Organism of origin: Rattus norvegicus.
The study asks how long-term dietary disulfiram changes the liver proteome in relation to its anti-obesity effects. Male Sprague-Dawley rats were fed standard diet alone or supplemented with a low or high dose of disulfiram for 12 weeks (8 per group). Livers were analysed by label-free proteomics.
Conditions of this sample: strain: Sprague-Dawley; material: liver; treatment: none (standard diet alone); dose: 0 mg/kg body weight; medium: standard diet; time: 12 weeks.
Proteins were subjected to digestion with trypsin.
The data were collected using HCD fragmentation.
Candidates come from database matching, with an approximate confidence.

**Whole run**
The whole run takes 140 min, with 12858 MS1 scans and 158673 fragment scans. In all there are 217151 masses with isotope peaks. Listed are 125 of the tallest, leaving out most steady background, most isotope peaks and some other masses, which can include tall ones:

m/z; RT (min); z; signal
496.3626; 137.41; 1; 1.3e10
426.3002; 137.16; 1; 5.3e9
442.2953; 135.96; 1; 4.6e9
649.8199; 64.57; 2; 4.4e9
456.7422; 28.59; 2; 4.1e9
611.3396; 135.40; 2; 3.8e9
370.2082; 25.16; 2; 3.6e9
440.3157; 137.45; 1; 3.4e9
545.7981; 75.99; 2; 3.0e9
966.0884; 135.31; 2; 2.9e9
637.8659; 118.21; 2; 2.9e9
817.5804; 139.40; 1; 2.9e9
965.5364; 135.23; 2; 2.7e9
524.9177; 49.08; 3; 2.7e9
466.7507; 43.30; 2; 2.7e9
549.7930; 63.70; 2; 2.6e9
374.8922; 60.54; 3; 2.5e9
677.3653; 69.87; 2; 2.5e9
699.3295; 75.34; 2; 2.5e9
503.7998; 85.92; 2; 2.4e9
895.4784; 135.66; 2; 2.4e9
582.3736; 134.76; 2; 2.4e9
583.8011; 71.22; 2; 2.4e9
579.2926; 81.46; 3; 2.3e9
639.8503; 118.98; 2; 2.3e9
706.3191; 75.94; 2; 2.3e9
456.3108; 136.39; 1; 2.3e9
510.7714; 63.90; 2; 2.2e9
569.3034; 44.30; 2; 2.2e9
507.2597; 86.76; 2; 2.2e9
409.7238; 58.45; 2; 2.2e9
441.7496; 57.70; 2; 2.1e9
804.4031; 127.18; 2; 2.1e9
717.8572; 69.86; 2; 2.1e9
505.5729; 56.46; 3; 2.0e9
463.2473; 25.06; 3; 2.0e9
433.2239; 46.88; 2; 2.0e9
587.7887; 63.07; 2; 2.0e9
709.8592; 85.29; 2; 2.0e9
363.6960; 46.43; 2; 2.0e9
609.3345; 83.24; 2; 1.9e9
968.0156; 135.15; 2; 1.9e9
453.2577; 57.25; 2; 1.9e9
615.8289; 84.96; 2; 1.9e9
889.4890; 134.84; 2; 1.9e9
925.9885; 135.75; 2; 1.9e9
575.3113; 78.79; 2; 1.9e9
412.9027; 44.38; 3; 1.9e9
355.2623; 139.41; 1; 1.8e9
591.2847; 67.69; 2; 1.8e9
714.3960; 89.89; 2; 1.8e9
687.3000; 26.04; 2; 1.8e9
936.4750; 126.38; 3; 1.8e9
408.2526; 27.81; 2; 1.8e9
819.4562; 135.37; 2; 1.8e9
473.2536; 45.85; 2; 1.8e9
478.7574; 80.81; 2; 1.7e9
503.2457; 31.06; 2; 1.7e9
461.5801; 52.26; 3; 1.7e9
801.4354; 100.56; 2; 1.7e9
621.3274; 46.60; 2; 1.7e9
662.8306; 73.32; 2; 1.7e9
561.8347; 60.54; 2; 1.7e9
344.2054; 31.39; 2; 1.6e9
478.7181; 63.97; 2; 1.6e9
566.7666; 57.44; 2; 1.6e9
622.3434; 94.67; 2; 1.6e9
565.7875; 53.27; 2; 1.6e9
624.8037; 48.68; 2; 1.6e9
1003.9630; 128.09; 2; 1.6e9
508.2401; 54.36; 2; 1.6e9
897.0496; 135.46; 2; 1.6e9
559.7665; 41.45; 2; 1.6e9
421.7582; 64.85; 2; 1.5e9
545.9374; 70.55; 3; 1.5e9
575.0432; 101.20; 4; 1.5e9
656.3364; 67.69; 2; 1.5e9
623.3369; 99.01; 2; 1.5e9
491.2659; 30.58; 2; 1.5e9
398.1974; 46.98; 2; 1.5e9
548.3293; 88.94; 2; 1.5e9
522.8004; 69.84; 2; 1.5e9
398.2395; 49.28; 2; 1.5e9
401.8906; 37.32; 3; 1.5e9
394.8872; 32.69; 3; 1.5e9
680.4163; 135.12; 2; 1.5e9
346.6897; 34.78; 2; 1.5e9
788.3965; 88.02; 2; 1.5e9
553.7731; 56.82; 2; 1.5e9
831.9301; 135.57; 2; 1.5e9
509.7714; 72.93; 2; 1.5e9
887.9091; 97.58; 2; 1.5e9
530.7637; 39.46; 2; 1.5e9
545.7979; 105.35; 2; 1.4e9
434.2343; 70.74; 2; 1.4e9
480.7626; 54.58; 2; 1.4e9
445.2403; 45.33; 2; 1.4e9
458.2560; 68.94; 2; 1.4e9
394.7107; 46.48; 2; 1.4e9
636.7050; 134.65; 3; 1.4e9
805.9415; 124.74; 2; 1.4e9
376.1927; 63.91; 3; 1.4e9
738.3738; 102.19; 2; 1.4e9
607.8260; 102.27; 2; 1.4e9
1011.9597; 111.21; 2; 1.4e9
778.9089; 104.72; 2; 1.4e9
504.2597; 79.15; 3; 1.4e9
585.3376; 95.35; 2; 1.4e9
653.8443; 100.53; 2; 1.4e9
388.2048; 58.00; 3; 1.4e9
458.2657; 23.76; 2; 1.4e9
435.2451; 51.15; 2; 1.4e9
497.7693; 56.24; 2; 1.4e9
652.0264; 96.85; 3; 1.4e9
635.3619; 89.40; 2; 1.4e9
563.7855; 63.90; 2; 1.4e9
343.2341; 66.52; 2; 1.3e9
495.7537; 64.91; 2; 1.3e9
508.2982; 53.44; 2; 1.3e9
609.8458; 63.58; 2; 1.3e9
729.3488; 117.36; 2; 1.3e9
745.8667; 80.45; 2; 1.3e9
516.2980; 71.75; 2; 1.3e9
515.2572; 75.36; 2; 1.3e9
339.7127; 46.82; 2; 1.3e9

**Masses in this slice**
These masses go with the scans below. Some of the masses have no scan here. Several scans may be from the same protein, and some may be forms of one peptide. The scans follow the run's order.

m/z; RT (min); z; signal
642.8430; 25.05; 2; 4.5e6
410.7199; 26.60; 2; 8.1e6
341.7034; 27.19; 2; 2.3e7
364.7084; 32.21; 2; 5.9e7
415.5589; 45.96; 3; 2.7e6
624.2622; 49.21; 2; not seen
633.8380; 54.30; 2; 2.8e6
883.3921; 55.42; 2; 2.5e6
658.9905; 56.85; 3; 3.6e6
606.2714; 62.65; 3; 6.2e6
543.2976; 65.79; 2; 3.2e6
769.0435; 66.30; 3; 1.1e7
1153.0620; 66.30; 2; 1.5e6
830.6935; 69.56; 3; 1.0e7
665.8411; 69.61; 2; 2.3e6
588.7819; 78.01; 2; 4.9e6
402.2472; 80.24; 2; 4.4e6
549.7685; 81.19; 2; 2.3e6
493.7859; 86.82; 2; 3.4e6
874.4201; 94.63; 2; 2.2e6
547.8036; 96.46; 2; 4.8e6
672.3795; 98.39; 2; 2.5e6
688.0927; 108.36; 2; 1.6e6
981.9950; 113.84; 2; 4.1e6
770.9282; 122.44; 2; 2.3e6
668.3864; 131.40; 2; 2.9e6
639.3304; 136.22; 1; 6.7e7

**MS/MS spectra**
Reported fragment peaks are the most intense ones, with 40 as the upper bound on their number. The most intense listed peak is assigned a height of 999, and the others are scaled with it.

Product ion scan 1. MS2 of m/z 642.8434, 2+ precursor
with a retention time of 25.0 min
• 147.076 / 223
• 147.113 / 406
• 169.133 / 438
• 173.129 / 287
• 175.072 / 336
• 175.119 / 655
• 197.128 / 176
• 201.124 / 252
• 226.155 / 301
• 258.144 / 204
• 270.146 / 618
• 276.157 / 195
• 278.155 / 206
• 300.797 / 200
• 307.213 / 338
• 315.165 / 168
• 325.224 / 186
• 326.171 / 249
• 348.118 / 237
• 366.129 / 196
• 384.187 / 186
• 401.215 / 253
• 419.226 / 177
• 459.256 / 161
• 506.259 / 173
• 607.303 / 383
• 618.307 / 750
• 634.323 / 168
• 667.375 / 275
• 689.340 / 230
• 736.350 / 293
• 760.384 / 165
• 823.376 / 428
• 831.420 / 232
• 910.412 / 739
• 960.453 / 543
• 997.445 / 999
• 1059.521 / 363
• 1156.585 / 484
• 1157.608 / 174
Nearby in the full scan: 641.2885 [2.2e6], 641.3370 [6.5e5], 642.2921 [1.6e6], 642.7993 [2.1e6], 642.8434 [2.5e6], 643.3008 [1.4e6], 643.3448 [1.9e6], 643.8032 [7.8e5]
Annotated peaks: 618.307 -> y6, 960.453 -> y10, 1156.585 -> y12, 147.113 -> y1, 1059.521 -> y11, 307.213 -> b3-18, 226.155 -> b2, 667.375 -> b7, 326.171 -> internal PVE, 831.420 -> y9, 689.340 -> y7, 258.144 -> y2-18, 276.157 -> y2, 325.224 -> b3, 419.226 -> b9^2, 634.323 -> p-17^2, 760.384 -> y8
Hits:
1. KPVEAAAP[+15.9949]GTAEK [leaning]

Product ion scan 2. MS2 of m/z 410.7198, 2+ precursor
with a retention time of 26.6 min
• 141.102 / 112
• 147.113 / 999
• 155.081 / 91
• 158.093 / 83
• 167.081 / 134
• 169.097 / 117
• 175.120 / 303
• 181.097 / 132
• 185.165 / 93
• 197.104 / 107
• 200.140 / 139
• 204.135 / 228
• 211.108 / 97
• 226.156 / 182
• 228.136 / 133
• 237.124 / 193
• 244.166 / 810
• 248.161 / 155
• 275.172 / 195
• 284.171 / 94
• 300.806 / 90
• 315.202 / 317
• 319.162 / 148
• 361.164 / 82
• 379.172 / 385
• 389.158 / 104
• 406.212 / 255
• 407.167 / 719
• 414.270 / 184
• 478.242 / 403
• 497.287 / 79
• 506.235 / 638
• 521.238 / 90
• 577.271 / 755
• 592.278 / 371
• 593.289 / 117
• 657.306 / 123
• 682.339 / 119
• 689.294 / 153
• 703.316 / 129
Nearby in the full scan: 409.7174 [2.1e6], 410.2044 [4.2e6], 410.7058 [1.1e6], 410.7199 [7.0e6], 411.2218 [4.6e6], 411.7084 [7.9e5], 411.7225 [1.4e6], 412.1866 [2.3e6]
Annotated peaks: 147.113 -> y1, 244.166 -> y2, 577.271 -> b6, 407.167 -> b4, 506.235 -> b5, 478.242 -> a5, 379.172 -> a4, 315.202 -> y3, 414.270 -> y4, 226.156 -> y2-18, 169.097 -> internal AP, 141.102 -> internal AP-28, 389.158 -> b4-18, 155.081 -> a2
Hits:
1. [-17.0265]-QASHVAPK [confident]

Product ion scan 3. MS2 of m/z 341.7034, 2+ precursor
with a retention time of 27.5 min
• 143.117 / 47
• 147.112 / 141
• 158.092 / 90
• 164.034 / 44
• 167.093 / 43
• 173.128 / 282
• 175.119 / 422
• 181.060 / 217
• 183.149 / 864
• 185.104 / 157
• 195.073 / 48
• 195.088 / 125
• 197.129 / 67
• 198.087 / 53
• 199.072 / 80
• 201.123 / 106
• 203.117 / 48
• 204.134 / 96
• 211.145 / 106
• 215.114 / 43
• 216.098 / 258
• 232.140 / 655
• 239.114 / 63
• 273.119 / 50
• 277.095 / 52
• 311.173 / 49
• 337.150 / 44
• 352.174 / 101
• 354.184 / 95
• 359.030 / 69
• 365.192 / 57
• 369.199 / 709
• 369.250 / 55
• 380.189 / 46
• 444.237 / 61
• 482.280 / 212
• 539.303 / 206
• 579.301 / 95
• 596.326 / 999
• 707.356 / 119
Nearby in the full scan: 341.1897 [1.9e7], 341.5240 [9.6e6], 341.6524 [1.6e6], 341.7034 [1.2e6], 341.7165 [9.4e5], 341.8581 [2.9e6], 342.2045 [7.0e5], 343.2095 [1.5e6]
Annotated peaks: nothing assigned
Hits: unassigned

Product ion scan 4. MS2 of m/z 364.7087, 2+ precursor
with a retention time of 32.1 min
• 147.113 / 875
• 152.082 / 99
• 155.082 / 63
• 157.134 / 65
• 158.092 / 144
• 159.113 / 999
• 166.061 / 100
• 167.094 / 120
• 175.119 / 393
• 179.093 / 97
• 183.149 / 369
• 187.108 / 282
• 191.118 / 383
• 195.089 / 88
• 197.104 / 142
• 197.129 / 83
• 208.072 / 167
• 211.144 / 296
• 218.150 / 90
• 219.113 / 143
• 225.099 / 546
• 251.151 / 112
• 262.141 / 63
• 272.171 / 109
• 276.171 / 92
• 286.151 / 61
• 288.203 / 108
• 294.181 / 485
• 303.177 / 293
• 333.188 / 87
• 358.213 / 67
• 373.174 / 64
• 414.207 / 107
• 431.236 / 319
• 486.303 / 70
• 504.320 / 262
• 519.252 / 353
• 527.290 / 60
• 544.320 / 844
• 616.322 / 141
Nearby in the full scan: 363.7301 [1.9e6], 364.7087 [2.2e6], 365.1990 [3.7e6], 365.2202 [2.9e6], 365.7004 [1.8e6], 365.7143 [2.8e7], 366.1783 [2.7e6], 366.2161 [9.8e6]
Annotated peaks: nothing assigned
Hits: unidentified

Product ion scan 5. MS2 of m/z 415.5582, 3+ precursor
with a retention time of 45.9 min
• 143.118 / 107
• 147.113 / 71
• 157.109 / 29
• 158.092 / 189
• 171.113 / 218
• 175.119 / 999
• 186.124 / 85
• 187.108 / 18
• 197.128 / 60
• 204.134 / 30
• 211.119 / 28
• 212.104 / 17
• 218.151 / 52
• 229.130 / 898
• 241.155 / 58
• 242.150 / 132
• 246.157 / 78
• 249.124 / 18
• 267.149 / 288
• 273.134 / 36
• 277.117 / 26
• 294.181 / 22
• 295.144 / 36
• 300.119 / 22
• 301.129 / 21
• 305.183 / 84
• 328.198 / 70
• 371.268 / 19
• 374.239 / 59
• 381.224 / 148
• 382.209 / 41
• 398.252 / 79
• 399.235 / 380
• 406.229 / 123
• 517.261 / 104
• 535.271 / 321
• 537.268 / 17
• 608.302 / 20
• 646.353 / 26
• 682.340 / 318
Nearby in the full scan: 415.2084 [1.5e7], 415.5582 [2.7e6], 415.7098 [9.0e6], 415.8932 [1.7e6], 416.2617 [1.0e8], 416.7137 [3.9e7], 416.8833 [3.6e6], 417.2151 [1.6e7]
Annotated peaks: nothing assigned
Hits: not identified

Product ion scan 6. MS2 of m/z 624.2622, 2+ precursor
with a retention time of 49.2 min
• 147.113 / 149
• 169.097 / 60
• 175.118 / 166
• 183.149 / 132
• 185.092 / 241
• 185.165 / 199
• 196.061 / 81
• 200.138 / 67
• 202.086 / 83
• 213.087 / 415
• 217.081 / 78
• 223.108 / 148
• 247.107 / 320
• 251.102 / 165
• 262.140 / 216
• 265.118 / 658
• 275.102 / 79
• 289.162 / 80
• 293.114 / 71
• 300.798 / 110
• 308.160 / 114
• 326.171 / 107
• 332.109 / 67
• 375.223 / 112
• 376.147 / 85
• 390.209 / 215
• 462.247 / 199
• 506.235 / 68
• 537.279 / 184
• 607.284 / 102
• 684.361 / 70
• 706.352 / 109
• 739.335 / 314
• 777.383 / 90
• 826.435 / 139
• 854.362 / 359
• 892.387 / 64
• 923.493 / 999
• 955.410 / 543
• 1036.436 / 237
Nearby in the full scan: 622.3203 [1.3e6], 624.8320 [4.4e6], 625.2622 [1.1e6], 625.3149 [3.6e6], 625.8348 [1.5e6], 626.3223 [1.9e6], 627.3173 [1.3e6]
Annotated peaks: 265.118 -> a2, 955.410 -> y8, 854.362 -> y7, 739.335 -> y6, 390.209 -> y3, 537.279 -> y4, 175.118 -> y1, 607.284 -> y5-17, 376.147 -> b3-18, 289.162 -> y2, 275.102 -> b2-18, 293.114 -> b2, 332.109 -> internal TDD
Hits:
1. EYTDDSFTNR [confident]

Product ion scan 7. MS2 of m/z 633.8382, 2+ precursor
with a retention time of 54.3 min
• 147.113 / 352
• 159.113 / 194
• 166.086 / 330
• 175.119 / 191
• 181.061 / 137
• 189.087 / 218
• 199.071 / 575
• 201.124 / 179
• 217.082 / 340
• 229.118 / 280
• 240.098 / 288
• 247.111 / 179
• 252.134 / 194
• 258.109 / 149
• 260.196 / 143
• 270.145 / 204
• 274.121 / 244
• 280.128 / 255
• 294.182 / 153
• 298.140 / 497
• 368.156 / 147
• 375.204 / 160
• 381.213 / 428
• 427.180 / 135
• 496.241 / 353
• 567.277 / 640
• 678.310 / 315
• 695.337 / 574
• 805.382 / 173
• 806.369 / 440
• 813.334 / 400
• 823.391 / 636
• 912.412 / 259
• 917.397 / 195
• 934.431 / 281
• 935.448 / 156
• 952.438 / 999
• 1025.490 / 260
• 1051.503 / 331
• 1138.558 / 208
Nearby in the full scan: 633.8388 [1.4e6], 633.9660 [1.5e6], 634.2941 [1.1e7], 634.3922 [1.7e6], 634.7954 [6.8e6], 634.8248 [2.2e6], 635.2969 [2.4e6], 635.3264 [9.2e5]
Annotated peaks: 813.334 -> y7, 1025.490 -> y9, 912.412 -> y8, 1138.558 -> y10, 175.119 -> y1
Hits:
1. KLLVSSEDYGR [fairly confident]
Looks chimeric with: ESVEQQADSFK, 2+, precursor 634.30. Ions: 147.113 -> y1, 217.082 -> b2, 294.182 -> y2, 381.213 -> y3, 496.241 -> y4, 567.277 -> y5, 695.337 -> y6, 823.391 -> y7, 952.438 -> y8, 1051.503 -> y9

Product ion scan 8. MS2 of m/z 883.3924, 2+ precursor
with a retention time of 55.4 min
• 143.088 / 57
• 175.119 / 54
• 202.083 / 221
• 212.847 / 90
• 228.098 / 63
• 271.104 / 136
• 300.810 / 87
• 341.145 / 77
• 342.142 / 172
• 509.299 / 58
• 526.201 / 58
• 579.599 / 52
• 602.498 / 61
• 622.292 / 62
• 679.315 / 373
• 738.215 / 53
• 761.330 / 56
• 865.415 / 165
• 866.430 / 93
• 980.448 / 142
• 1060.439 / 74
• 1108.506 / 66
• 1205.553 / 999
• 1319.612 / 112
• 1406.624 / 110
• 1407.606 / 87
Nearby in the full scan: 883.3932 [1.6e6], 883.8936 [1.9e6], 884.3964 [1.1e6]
Annotated peaks: 1205.553 -> y11, 679.315 -> y6, 202.083 -> b2, 342.142 -> b4-18, 865.415 -> y8, 980.448 -> y9, 271.104 -> b3-18, 1319.612 -> y12, 1406.624 -> y13, 341.145 -> internal PQD, 1108.506 -> y10, 622.292 -> y5, 175.119 -> y1
Hits:
1. NSSASNPQDSVGSLC[+57.0215]SR [confident]

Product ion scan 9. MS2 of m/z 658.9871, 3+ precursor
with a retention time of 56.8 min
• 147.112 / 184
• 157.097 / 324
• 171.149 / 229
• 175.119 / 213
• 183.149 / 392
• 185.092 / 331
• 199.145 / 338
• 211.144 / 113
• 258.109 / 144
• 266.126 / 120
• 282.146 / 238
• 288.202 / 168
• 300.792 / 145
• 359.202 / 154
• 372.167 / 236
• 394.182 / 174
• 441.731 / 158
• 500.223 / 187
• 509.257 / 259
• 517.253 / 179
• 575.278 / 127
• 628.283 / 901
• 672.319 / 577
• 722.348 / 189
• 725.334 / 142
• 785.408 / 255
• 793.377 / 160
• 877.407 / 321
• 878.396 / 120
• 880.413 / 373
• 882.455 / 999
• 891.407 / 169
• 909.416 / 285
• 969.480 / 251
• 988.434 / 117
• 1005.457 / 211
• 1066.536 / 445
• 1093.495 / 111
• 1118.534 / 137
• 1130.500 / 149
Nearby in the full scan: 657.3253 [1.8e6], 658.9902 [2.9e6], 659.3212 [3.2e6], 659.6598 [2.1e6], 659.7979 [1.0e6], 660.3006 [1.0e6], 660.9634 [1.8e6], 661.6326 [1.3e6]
Annotated peaks: 882.455 -> y8, 628.283 -> b5, 672.319 -> y6, 1066.536 -> y10, 183.149 -> internal PI-28, 185.092 -> internal PS, 157.097 -> internal PS-28, 909.416 -> b8, 509.257 -> y5, 785.408 -> y7, 969.480 -> y9, 282.146 -> internal PPS, 372.167 -> b3, 500.223 -> b4, 147.112 -> y1, 394.182 -> internal HQQ, 891.407 -> b8-18, 441.731 -> y8^2, 725.334 -> b6, 266.126 -> internal HQ, 211.144 -> internal PI, 1093.495 -> b10
Hits:
1. YAHQQPPSPSPIYSSSTK [fairly confident]

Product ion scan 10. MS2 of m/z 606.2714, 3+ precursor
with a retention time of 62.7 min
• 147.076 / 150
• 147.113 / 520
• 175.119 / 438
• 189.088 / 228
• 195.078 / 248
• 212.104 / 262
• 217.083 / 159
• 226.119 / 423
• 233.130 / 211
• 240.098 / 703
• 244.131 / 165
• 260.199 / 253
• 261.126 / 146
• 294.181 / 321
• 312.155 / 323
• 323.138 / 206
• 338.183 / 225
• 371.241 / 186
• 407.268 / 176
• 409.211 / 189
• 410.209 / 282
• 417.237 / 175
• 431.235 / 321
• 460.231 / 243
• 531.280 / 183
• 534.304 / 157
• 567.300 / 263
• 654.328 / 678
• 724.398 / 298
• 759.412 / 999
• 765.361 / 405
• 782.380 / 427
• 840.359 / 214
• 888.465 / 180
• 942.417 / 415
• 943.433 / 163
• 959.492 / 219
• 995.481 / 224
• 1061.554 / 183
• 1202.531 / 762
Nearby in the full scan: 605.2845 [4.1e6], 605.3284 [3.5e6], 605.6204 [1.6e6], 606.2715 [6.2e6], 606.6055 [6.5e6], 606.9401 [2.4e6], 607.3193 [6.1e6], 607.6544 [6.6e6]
Annotated peaks: 1202.531 -> y9, 240.098 -> b2-18, 654.328 -> y5, 147.113 -> y1, 782.380 -> y6, 942.417 -> y7, 765.361 -> y6-17, 567.300 -> y4, 260.199 -> y2, 407.268 -> y3
Hits:
1. EQNDKPYC[+57.0215]QSC[+57.0215]FLK [confident]

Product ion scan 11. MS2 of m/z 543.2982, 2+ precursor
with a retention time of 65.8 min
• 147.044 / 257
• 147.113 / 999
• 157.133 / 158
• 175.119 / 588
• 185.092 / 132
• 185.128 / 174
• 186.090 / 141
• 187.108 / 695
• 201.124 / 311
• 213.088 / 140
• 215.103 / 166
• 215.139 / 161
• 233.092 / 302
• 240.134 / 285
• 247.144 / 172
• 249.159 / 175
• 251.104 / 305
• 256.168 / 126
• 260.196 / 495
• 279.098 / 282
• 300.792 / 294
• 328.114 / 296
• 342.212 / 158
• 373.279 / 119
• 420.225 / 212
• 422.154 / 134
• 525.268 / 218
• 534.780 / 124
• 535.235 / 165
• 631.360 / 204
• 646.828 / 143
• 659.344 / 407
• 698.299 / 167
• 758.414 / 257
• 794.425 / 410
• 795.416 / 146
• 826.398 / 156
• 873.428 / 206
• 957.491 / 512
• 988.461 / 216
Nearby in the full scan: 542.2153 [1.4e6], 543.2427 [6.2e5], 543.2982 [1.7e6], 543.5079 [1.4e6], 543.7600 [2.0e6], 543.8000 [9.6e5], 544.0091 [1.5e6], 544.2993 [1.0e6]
Annotated peaks: 147.113 -> y1, 957.491 -> y7, 260.196 -> y2, 794.425 -> y6, 631.360 -> y5, 535.235 -> internal YEEL, 826.398 -> b6, 422.154 -> internal YEE, 534.780 -> p-17^2, 373.279 -> y3
Hits:
1. KYYEELLK [confident]

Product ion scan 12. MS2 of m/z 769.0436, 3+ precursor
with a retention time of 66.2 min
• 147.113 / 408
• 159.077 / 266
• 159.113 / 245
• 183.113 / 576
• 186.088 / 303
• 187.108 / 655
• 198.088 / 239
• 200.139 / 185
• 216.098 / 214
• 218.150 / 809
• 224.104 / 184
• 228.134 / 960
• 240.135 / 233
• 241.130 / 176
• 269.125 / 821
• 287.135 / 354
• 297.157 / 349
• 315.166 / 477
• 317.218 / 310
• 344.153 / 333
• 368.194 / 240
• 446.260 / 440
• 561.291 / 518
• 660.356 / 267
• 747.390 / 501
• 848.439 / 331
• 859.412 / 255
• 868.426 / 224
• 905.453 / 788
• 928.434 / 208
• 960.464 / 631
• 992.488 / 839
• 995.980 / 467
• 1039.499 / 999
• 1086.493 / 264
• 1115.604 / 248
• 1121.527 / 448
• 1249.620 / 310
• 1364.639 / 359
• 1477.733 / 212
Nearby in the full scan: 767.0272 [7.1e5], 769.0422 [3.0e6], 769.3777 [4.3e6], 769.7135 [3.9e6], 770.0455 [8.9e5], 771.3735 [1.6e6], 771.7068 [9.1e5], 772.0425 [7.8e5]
Annotated peaks: 1039.499 -> y20^2, 228.134 -> b3, 992.488 -> y10, 218.150 -> y2, 905.453 -> y9, 187.108 -> internal VS, 960.464 -> y18^2, 561.291 -> y5, 747.390 -> y7, 315.166 -> b4, 995.980 -> y19^2, 1121.527 -> y11, 446.260 -> y4, 147.113 -> y1, 1364.639 -> y13, 297.157 -> b4-18, 848.439 -> y8, 1249.620 -> y12, 317.218 -> y3, 186.088 -> internal GQ, 660.356 -> y6, 159.077 -> internal SA, 859.412 -> y16-17^2, 159.113 -> y3^2, 368.194 -> b5-18, 198.088 -> internal SAG-18, 216.098 -> internal SAG, 1477.733 -> y14, 200.139 -> a3
Hits:
1. GAVSAGQQELDKESGTSVDEVAK [confident]

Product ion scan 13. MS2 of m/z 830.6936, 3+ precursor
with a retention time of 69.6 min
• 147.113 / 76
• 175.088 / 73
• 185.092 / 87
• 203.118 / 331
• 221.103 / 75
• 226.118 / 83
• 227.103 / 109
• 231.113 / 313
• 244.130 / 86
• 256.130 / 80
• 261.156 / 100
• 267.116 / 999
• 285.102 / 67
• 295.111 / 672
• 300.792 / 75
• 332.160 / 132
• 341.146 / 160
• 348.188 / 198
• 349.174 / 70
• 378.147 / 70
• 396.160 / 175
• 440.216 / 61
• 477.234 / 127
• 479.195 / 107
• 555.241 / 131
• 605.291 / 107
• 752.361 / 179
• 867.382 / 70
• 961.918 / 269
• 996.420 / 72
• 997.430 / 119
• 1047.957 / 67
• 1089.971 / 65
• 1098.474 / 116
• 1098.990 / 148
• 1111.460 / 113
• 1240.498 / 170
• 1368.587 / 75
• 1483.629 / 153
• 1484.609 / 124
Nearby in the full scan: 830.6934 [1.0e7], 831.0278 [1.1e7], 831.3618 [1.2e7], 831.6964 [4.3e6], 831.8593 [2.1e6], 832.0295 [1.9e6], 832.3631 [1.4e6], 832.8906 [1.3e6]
Annotated peaks: 267.116 -> a2, 295.111 -> b2, 231.113 -> b2-64, 961.918 -> y16^2, 348.188 -> y3, 752.361 -> y6, 396.160 -> b3, 1240.498 -> y10, 341.146 -> internal PEN, 1483.629 -> y12, 332.160 -> b3-64, 555.241 -> internal PENVD, 477.234 -> y4, 997.430 -> y17^2, 1098.474 -> y19^2, 1111.460 -> y9, 227.103 -> internal PE, 605.291 -> y5, 479.195 -> b4-18, 261.156 -> y2, 244.130 -> y2-17, 147.113 -> y1, 1368.587 -> y11, 996.420 -> y8, 867.382 -> y7, 378.147 -> b3-18, 1047.957 -> y18^2, 1089.971 -> y19-17^2, 440.216 -> internal PENV
Hits:
1. M[+15.9949]FTTAPENVDKEDEDFQESNK [confident]

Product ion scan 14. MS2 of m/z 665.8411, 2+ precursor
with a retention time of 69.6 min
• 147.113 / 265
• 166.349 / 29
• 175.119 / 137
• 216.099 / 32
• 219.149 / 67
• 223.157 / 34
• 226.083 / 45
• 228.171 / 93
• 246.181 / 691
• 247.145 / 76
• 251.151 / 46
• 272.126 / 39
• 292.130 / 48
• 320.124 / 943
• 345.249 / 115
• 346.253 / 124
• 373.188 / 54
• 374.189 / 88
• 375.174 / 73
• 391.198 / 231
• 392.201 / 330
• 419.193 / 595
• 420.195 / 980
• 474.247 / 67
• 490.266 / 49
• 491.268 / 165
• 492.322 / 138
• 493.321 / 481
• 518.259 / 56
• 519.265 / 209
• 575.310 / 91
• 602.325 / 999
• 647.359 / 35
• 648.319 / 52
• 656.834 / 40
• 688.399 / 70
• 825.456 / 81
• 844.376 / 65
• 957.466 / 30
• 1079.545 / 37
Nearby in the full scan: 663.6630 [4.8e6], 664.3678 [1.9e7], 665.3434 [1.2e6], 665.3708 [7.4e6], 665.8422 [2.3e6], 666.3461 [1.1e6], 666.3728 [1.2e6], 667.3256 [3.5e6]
Annotated peaks: 175.119 -> y1, 575.310 -> y5, 825.456 -> y7, 688.399 -> y6, 656.834 -> p-18^2
Hits:
1. ETFQHLSEIAR [fairly confident]

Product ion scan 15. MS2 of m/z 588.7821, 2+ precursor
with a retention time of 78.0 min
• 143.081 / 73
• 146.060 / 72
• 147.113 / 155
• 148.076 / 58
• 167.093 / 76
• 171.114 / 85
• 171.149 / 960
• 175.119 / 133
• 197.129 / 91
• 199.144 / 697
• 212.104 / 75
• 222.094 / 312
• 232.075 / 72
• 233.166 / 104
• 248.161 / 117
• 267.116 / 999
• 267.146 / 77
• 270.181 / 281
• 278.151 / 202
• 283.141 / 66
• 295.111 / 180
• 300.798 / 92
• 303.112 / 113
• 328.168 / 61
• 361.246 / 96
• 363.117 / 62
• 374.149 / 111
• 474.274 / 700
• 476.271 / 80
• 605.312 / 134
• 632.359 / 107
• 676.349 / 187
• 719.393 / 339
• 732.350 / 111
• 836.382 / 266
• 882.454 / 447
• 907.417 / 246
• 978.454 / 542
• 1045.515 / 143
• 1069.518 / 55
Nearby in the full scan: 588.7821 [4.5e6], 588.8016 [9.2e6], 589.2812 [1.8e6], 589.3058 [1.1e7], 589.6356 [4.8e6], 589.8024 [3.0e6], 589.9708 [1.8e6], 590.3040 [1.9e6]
Annotated peaks: 267.116 -> a2, 882.454 -> y8, 719.393 -> y7, 295.111 -> b2, 147.113 -> y1, 1045.515 -> y9, 248.161 -> y2, 632.359 -> y6, 361.246 -> y3, 476.271 -> y4
Hits:
1. MYYSGVDLTK [confident]
Looks chimeric with: VVAAC[+57.0215]AMPVMK, 2+, precursor 588.80. Ions: 199.144 -> b2, 270.181 -> b3, 278.151 -> y2, 474.274 -> y4, 605.312 -> y5, 676.349 -> y6, 836.382 -> y7, 907.417 -> y8, 978.454 -> y9

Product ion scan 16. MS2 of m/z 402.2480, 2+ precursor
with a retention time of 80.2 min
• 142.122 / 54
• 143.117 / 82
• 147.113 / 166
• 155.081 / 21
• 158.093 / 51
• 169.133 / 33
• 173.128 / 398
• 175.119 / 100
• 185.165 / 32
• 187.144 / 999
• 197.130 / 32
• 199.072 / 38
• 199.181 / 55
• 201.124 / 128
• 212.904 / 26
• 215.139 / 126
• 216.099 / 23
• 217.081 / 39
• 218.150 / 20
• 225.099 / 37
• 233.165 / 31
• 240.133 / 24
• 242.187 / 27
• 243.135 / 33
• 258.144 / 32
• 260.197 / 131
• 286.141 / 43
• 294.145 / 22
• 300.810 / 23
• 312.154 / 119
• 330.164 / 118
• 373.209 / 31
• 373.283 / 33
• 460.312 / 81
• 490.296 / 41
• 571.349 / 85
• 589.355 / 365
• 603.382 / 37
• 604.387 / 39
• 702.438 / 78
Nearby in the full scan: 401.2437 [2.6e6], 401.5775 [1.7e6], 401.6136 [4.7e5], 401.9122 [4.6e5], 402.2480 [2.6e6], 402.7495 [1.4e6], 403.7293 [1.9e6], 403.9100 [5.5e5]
Annotated peaks: 187.144 -> a2, 173.128 -> internal SL-28, 589.355 -> y5, 147.113 -> y1, 260.197 -> y2, 201.124 -> internal SL, 215.139 -> b2, 312.154 -> internal LES-18, 330.164 -> internal LES, 571.349 -> y5-18, 460.312 -> y4, 702.438 -> y6, 217.081 -> internal ES, 199.072 -> internal ES-18, 243.135 -> internal LE, 373.283 -> y3, 197.130 -> b2-18, 242.187 -> y2-18
Hits:
1. TLESLLK [confident]

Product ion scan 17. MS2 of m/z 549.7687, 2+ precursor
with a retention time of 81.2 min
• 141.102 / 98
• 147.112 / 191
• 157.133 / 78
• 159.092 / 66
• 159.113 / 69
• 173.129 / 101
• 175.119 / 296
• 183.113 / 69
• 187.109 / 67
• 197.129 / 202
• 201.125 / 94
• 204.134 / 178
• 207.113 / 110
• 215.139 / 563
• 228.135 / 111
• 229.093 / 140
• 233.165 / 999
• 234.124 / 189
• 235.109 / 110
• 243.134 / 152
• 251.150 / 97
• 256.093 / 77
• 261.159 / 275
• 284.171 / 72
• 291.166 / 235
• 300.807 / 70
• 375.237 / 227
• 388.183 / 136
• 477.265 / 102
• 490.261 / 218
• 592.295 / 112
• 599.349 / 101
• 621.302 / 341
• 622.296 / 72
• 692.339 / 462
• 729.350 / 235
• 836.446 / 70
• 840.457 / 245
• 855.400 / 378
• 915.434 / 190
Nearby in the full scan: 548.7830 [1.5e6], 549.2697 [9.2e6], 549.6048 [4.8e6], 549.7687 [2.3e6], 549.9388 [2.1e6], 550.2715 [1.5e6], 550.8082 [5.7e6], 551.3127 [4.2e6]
Annotated peaks: nothing assigned
Hits: none found

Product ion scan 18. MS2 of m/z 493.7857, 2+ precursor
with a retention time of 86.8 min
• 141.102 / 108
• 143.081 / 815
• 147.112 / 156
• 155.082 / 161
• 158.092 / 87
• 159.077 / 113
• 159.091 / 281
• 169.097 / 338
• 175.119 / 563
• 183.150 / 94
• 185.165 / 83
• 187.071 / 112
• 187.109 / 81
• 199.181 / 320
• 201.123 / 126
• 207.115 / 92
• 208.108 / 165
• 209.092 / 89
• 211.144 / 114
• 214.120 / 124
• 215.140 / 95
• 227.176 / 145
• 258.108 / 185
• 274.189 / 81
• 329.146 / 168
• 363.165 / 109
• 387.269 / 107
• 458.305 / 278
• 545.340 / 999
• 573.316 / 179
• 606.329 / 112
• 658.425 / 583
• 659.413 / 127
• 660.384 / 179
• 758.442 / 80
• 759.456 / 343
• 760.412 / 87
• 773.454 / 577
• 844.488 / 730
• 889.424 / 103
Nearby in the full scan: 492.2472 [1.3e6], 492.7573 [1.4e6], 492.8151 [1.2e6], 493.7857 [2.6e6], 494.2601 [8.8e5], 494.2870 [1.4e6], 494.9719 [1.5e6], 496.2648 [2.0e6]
Annotated peaks: 545.340 -> y5, 143.081 -> b2, 844.488 -> y8, 658.425 -> y6, 773.454 -> y7, 175.119 -> y1, 458.305 -> y4, 258.108 -> internal AAD, 329.146 -> b4, 201.123 -> internal LS, 214.120 -> b3, 159.077 -> internal SA, 187.071 -> internal AD, 387.269 -> y3, 158.092 -> y1-17, 274.189 -> y2
Hits:
1. AAADLSALVR [confident]

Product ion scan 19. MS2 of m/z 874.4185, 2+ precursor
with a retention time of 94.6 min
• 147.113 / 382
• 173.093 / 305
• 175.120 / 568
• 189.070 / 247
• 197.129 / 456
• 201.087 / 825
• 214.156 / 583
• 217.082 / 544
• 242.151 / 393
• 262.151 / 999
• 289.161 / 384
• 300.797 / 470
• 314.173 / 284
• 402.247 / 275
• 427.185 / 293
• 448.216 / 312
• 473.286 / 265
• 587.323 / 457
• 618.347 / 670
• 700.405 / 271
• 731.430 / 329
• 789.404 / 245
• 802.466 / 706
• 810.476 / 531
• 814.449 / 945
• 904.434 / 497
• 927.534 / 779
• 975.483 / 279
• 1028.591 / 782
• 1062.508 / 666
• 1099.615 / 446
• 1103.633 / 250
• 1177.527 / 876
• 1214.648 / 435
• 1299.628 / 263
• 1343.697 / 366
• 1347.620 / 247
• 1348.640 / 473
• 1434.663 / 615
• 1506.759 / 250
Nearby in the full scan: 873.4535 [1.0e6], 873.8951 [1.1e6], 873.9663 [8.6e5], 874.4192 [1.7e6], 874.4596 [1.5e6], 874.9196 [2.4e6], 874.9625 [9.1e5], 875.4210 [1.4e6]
Annotated peaks: 262.151 -> y2, 1177.527 -> y11, 201.087 -> b2, 1062.508 -> y10, 1434.663 -> y14, 175.120 -> y1, 904.434 -> y8, 448.216 -> y4, 173.093 -> a2, 314.173 -> b3, 975.483 -> y9, 1347.620 -> y13, 789.404 -> y7
Hits:
1. EAISGLDSADIEVADSR [confident]

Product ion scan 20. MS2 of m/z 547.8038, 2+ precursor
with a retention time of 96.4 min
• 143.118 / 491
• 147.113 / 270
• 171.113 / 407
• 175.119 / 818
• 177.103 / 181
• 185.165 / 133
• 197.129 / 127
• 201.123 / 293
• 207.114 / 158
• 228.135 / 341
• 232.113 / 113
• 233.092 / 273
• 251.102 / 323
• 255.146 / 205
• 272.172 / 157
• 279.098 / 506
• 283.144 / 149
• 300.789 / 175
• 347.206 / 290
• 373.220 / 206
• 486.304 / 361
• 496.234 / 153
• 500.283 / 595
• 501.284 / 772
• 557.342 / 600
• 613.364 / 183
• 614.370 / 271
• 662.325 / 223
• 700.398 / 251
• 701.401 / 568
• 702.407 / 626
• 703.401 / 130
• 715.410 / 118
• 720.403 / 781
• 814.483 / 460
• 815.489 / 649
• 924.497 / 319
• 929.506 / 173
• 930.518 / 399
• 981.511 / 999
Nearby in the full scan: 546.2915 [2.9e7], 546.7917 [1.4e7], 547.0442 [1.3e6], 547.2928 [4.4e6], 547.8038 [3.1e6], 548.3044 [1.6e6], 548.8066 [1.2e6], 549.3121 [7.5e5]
Annotated peaks: 981.511 -> y9, 175.119 -> y1, 720.403 -> y6, 557.342 -> y5, 143.118 -> a2, 171.113 -> b2, 486.304 -> y4, 228.135 -> b3, 924.497 -> y8, 373.220 -> y3, 255.146 -> y2-17, 272.172 -> y2
Hits:
1. IGGFYALTPR [confident]

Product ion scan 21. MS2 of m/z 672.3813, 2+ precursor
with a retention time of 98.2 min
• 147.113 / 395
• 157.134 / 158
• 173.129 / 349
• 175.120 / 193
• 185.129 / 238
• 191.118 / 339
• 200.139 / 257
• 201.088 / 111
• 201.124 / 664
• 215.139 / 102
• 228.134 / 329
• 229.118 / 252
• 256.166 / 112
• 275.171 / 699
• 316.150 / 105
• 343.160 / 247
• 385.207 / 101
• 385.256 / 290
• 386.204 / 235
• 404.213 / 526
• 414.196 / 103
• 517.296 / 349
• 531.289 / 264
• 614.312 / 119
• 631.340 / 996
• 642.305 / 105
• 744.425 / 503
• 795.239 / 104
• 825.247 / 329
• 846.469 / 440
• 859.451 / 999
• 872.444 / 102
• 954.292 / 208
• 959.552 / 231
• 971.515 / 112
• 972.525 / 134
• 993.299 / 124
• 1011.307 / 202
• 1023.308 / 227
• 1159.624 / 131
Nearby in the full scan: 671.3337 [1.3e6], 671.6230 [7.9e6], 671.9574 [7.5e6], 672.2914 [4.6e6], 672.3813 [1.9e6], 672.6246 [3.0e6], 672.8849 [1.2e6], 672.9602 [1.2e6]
Annotated peaks: 846.469 -> y8, 531.289 -> y5, 185.129 -> b2, 386.204 -> y3-17, 959.552 -> y9, 175.120 -> y1, 157.134 -> a2, 1159.624 -> y11, 256.166 -> b3, 385.207 -> b4
Hits:
1. LAAELTTLGAVER [confident]

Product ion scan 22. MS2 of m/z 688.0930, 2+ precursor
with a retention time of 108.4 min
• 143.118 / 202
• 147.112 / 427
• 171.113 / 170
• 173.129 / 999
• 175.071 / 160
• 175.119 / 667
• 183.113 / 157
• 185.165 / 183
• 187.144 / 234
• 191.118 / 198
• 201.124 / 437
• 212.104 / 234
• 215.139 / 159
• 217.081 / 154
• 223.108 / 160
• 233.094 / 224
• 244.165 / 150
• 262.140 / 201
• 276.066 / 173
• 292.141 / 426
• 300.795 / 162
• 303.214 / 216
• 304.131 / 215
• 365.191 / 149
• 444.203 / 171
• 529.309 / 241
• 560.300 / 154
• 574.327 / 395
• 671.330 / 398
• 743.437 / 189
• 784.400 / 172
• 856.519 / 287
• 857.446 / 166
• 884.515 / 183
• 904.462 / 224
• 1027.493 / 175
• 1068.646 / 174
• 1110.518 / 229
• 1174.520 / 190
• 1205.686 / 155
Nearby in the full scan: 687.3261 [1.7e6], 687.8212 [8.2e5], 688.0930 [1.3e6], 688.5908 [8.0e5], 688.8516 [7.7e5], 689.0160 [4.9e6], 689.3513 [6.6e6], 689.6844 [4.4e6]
Annotated peaks: nothing assigned
Hits: unidentified

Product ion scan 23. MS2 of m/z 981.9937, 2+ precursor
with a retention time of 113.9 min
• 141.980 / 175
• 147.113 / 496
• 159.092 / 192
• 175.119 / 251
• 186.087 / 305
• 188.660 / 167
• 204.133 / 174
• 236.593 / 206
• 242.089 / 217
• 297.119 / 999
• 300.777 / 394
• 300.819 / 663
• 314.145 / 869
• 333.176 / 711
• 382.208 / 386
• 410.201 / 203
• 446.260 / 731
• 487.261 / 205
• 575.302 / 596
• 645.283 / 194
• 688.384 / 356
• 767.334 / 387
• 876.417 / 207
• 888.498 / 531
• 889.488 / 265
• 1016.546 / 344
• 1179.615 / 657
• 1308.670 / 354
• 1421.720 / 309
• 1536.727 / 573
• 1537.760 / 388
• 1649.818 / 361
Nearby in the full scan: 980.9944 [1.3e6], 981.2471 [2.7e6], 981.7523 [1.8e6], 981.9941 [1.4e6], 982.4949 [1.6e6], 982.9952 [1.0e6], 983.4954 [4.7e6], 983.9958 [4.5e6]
Annotated peaks: 297.119 -> b3-17, 314.145 -> b3, 446.260 -> y4, 333.176 -> y3, 1179.615 -> y10, 575.302 -> y5, 1536.727 -> y13, 888.498 -> y8, 147.113 -> y1, 767.334 -> b7-17, 1649.818 -> y14, 688.384 -> y6, 1016.546 -> y9, 1421.720 -> y12, 186.087 -> b2, 410.201 -> b4-17
Hits:
1. QGQIDNQYQSLLELGEK [confident]

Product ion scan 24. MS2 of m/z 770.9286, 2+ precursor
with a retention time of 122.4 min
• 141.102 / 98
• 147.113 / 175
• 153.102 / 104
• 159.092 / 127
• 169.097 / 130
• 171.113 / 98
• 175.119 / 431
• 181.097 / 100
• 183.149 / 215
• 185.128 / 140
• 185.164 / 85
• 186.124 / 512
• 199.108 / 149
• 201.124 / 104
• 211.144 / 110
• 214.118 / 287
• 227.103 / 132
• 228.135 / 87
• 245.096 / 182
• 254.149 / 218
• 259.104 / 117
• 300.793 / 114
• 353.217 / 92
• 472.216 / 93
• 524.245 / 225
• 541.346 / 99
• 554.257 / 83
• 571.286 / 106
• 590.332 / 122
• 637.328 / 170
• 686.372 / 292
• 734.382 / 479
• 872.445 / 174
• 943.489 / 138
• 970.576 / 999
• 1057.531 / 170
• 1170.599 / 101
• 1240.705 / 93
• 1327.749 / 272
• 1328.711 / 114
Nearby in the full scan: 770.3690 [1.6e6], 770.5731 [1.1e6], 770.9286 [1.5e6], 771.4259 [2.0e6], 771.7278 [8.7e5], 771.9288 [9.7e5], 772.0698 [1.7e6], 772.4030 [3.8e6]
Annotated peaks: 970.576 -> y9, 186.124 -> a2, 214.118 -> b2, 1327.749 -> y13, 147.113 -> y1, 590.332 -> y5, 259.104 -> internal SGN, 571.286 -> b6, 472.216 -> b5, 1240.705 -> y12, 554.257 -> b6-17
Hits:
1. NVSGNVPLAVC[+57.0215]GLLK [fairly confident]

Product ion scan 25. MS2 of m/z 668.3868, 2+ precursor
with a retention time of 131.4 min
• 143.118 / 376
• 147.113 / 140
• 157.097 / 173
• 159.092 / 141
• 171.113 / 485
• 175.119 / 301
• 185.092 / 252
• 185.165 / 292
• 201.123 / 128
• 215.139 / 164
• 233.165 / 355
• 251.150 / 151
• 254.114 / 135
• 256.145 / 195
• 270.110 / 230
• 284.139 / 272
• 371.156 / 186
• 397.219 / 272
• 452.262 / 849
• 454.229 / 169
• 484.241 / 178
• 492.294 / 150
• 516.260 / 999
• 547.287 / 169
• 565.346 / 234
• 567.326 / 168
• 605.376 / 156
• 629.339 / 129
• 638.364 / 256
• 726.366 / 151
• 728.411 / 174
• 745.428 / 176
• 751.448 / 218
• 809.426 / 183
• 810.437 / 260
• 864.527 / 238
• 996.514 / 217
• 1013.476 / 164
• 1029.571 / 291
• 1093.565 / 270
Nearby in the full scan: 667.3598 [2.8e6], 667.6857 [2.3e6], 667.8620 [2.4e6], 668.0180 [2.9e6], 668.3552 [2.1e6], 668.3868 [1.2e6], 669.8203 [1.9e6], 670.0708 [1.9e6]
Annotated peaks: 397.219 -> y3, 638.364 -> y6, 185.092 -> b2, 864.527 -> y8, 751.448 -> y7, 157.097 -> a2, 454.229 -> b5-18, 567.326 -> y5, 492.294 -> y4-18, 254.114 -> b3-18
Hits:
1. SPSSLLIAGLHLQ [confident]

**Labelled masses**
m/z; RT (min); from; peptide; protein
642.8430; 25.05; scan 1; KPVEAAAP[+15.9949]GTAEK (uncertain); Serpinh1, if the peptide is right
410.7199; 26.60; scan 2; [-17.0265]-QASHVAPK; Cp
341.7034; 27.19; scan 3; no label; -
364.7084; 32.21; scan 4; no label; -
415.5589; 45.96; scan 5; no label; -
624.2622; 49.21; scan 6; EYTDDSFTNR; Cp
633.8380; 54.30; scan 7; KLLVSSEDYGR; Sptan1
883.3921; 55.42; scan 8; NSSASNPQDSVGSLC[+57.0215]SR; Pxn
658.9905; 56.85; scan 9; YAHQQPPSPSPIYSSSTK; Pxn
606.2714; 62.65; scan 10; EQNDKPYC[+57.0215]QSC[+57.0215]FLK; Pxn
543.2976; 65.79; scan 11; KYYEELLK; Fam91a1
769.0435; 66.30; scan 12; GAVSAGQQELDKESGTSVDEVAK; Metap2
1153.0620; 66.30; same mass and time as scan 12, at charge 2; GAVSAGQQELDKESGTSVDEVAK; Metap2
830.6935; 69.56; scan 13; M[+15.9949]FTTAPENVDKEDEDFQESNK; Cp
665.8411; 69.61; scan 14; ETFQHLSEIAR; Ddo
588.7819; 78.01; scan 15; MYYSGVDLTK; Cp
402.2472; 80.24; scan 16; TLESLLK; Smpd1
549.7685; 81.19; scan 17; no label; -
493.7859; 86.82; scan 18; AAADLSALVR; Magix
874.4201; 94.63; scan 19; EAISGLDSADIEVADSR; Magix
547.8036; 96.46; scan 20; IGGFYALTPR; Smpd1
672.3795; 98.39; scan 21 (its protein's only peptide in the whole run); LAAELTTLGAVER; Fam98c (rests on one peptide)
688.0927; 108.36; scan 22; no label; -
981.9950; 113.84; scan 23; QGQIDNQYQSLLELGEK; a variant or close relative of Sptan1
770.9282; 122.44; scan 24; NVSGNVPLAVC[+57.0215]GLLK; Magix
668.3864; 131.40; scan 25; SPSSLLIAGLHLQ; Fam91a1
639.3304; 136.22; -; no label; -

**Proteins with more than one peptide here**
- Scans 2, 6, 13 and 15: 4 peptides of Ceruloplasmin (Cp, P13635). These scans cover residues 426-435, 499-506, 532-541 and 593-613 of its 1059 residues.
- Scans 7 and 23: 2 peptides of Spectrin alpha chain, non-erythrocytic 1 (Sptan1, P16086) or of its close relatives.
- Scans 8, 9 and 10: 3 peptides of Paxillin (Pxn, Q66H76). These scans cover residues 76-110 and 570-583 of its 586 residues.
- Scans 11 and 25: 2 peptides of Fam91a1 protein (Fam91a1, B2RYP3). These scans cover residues 62-69 and 826-838 of its 838 residues.
- Scans 16 and 20: 2 peptides of Sphingomyelin phosphodiesterase (Smpd1, Q5XIA6). These scans cover residues 254-260 and 361-370 of its 627 residues.
- Scans 18, 19 and 24: 3 peptides of PDZ domain-containing protein MAGIX (Magix, Q6AYQ0). These scans cover residues 44-53, 65-81 and 147-161 of its 326 residues.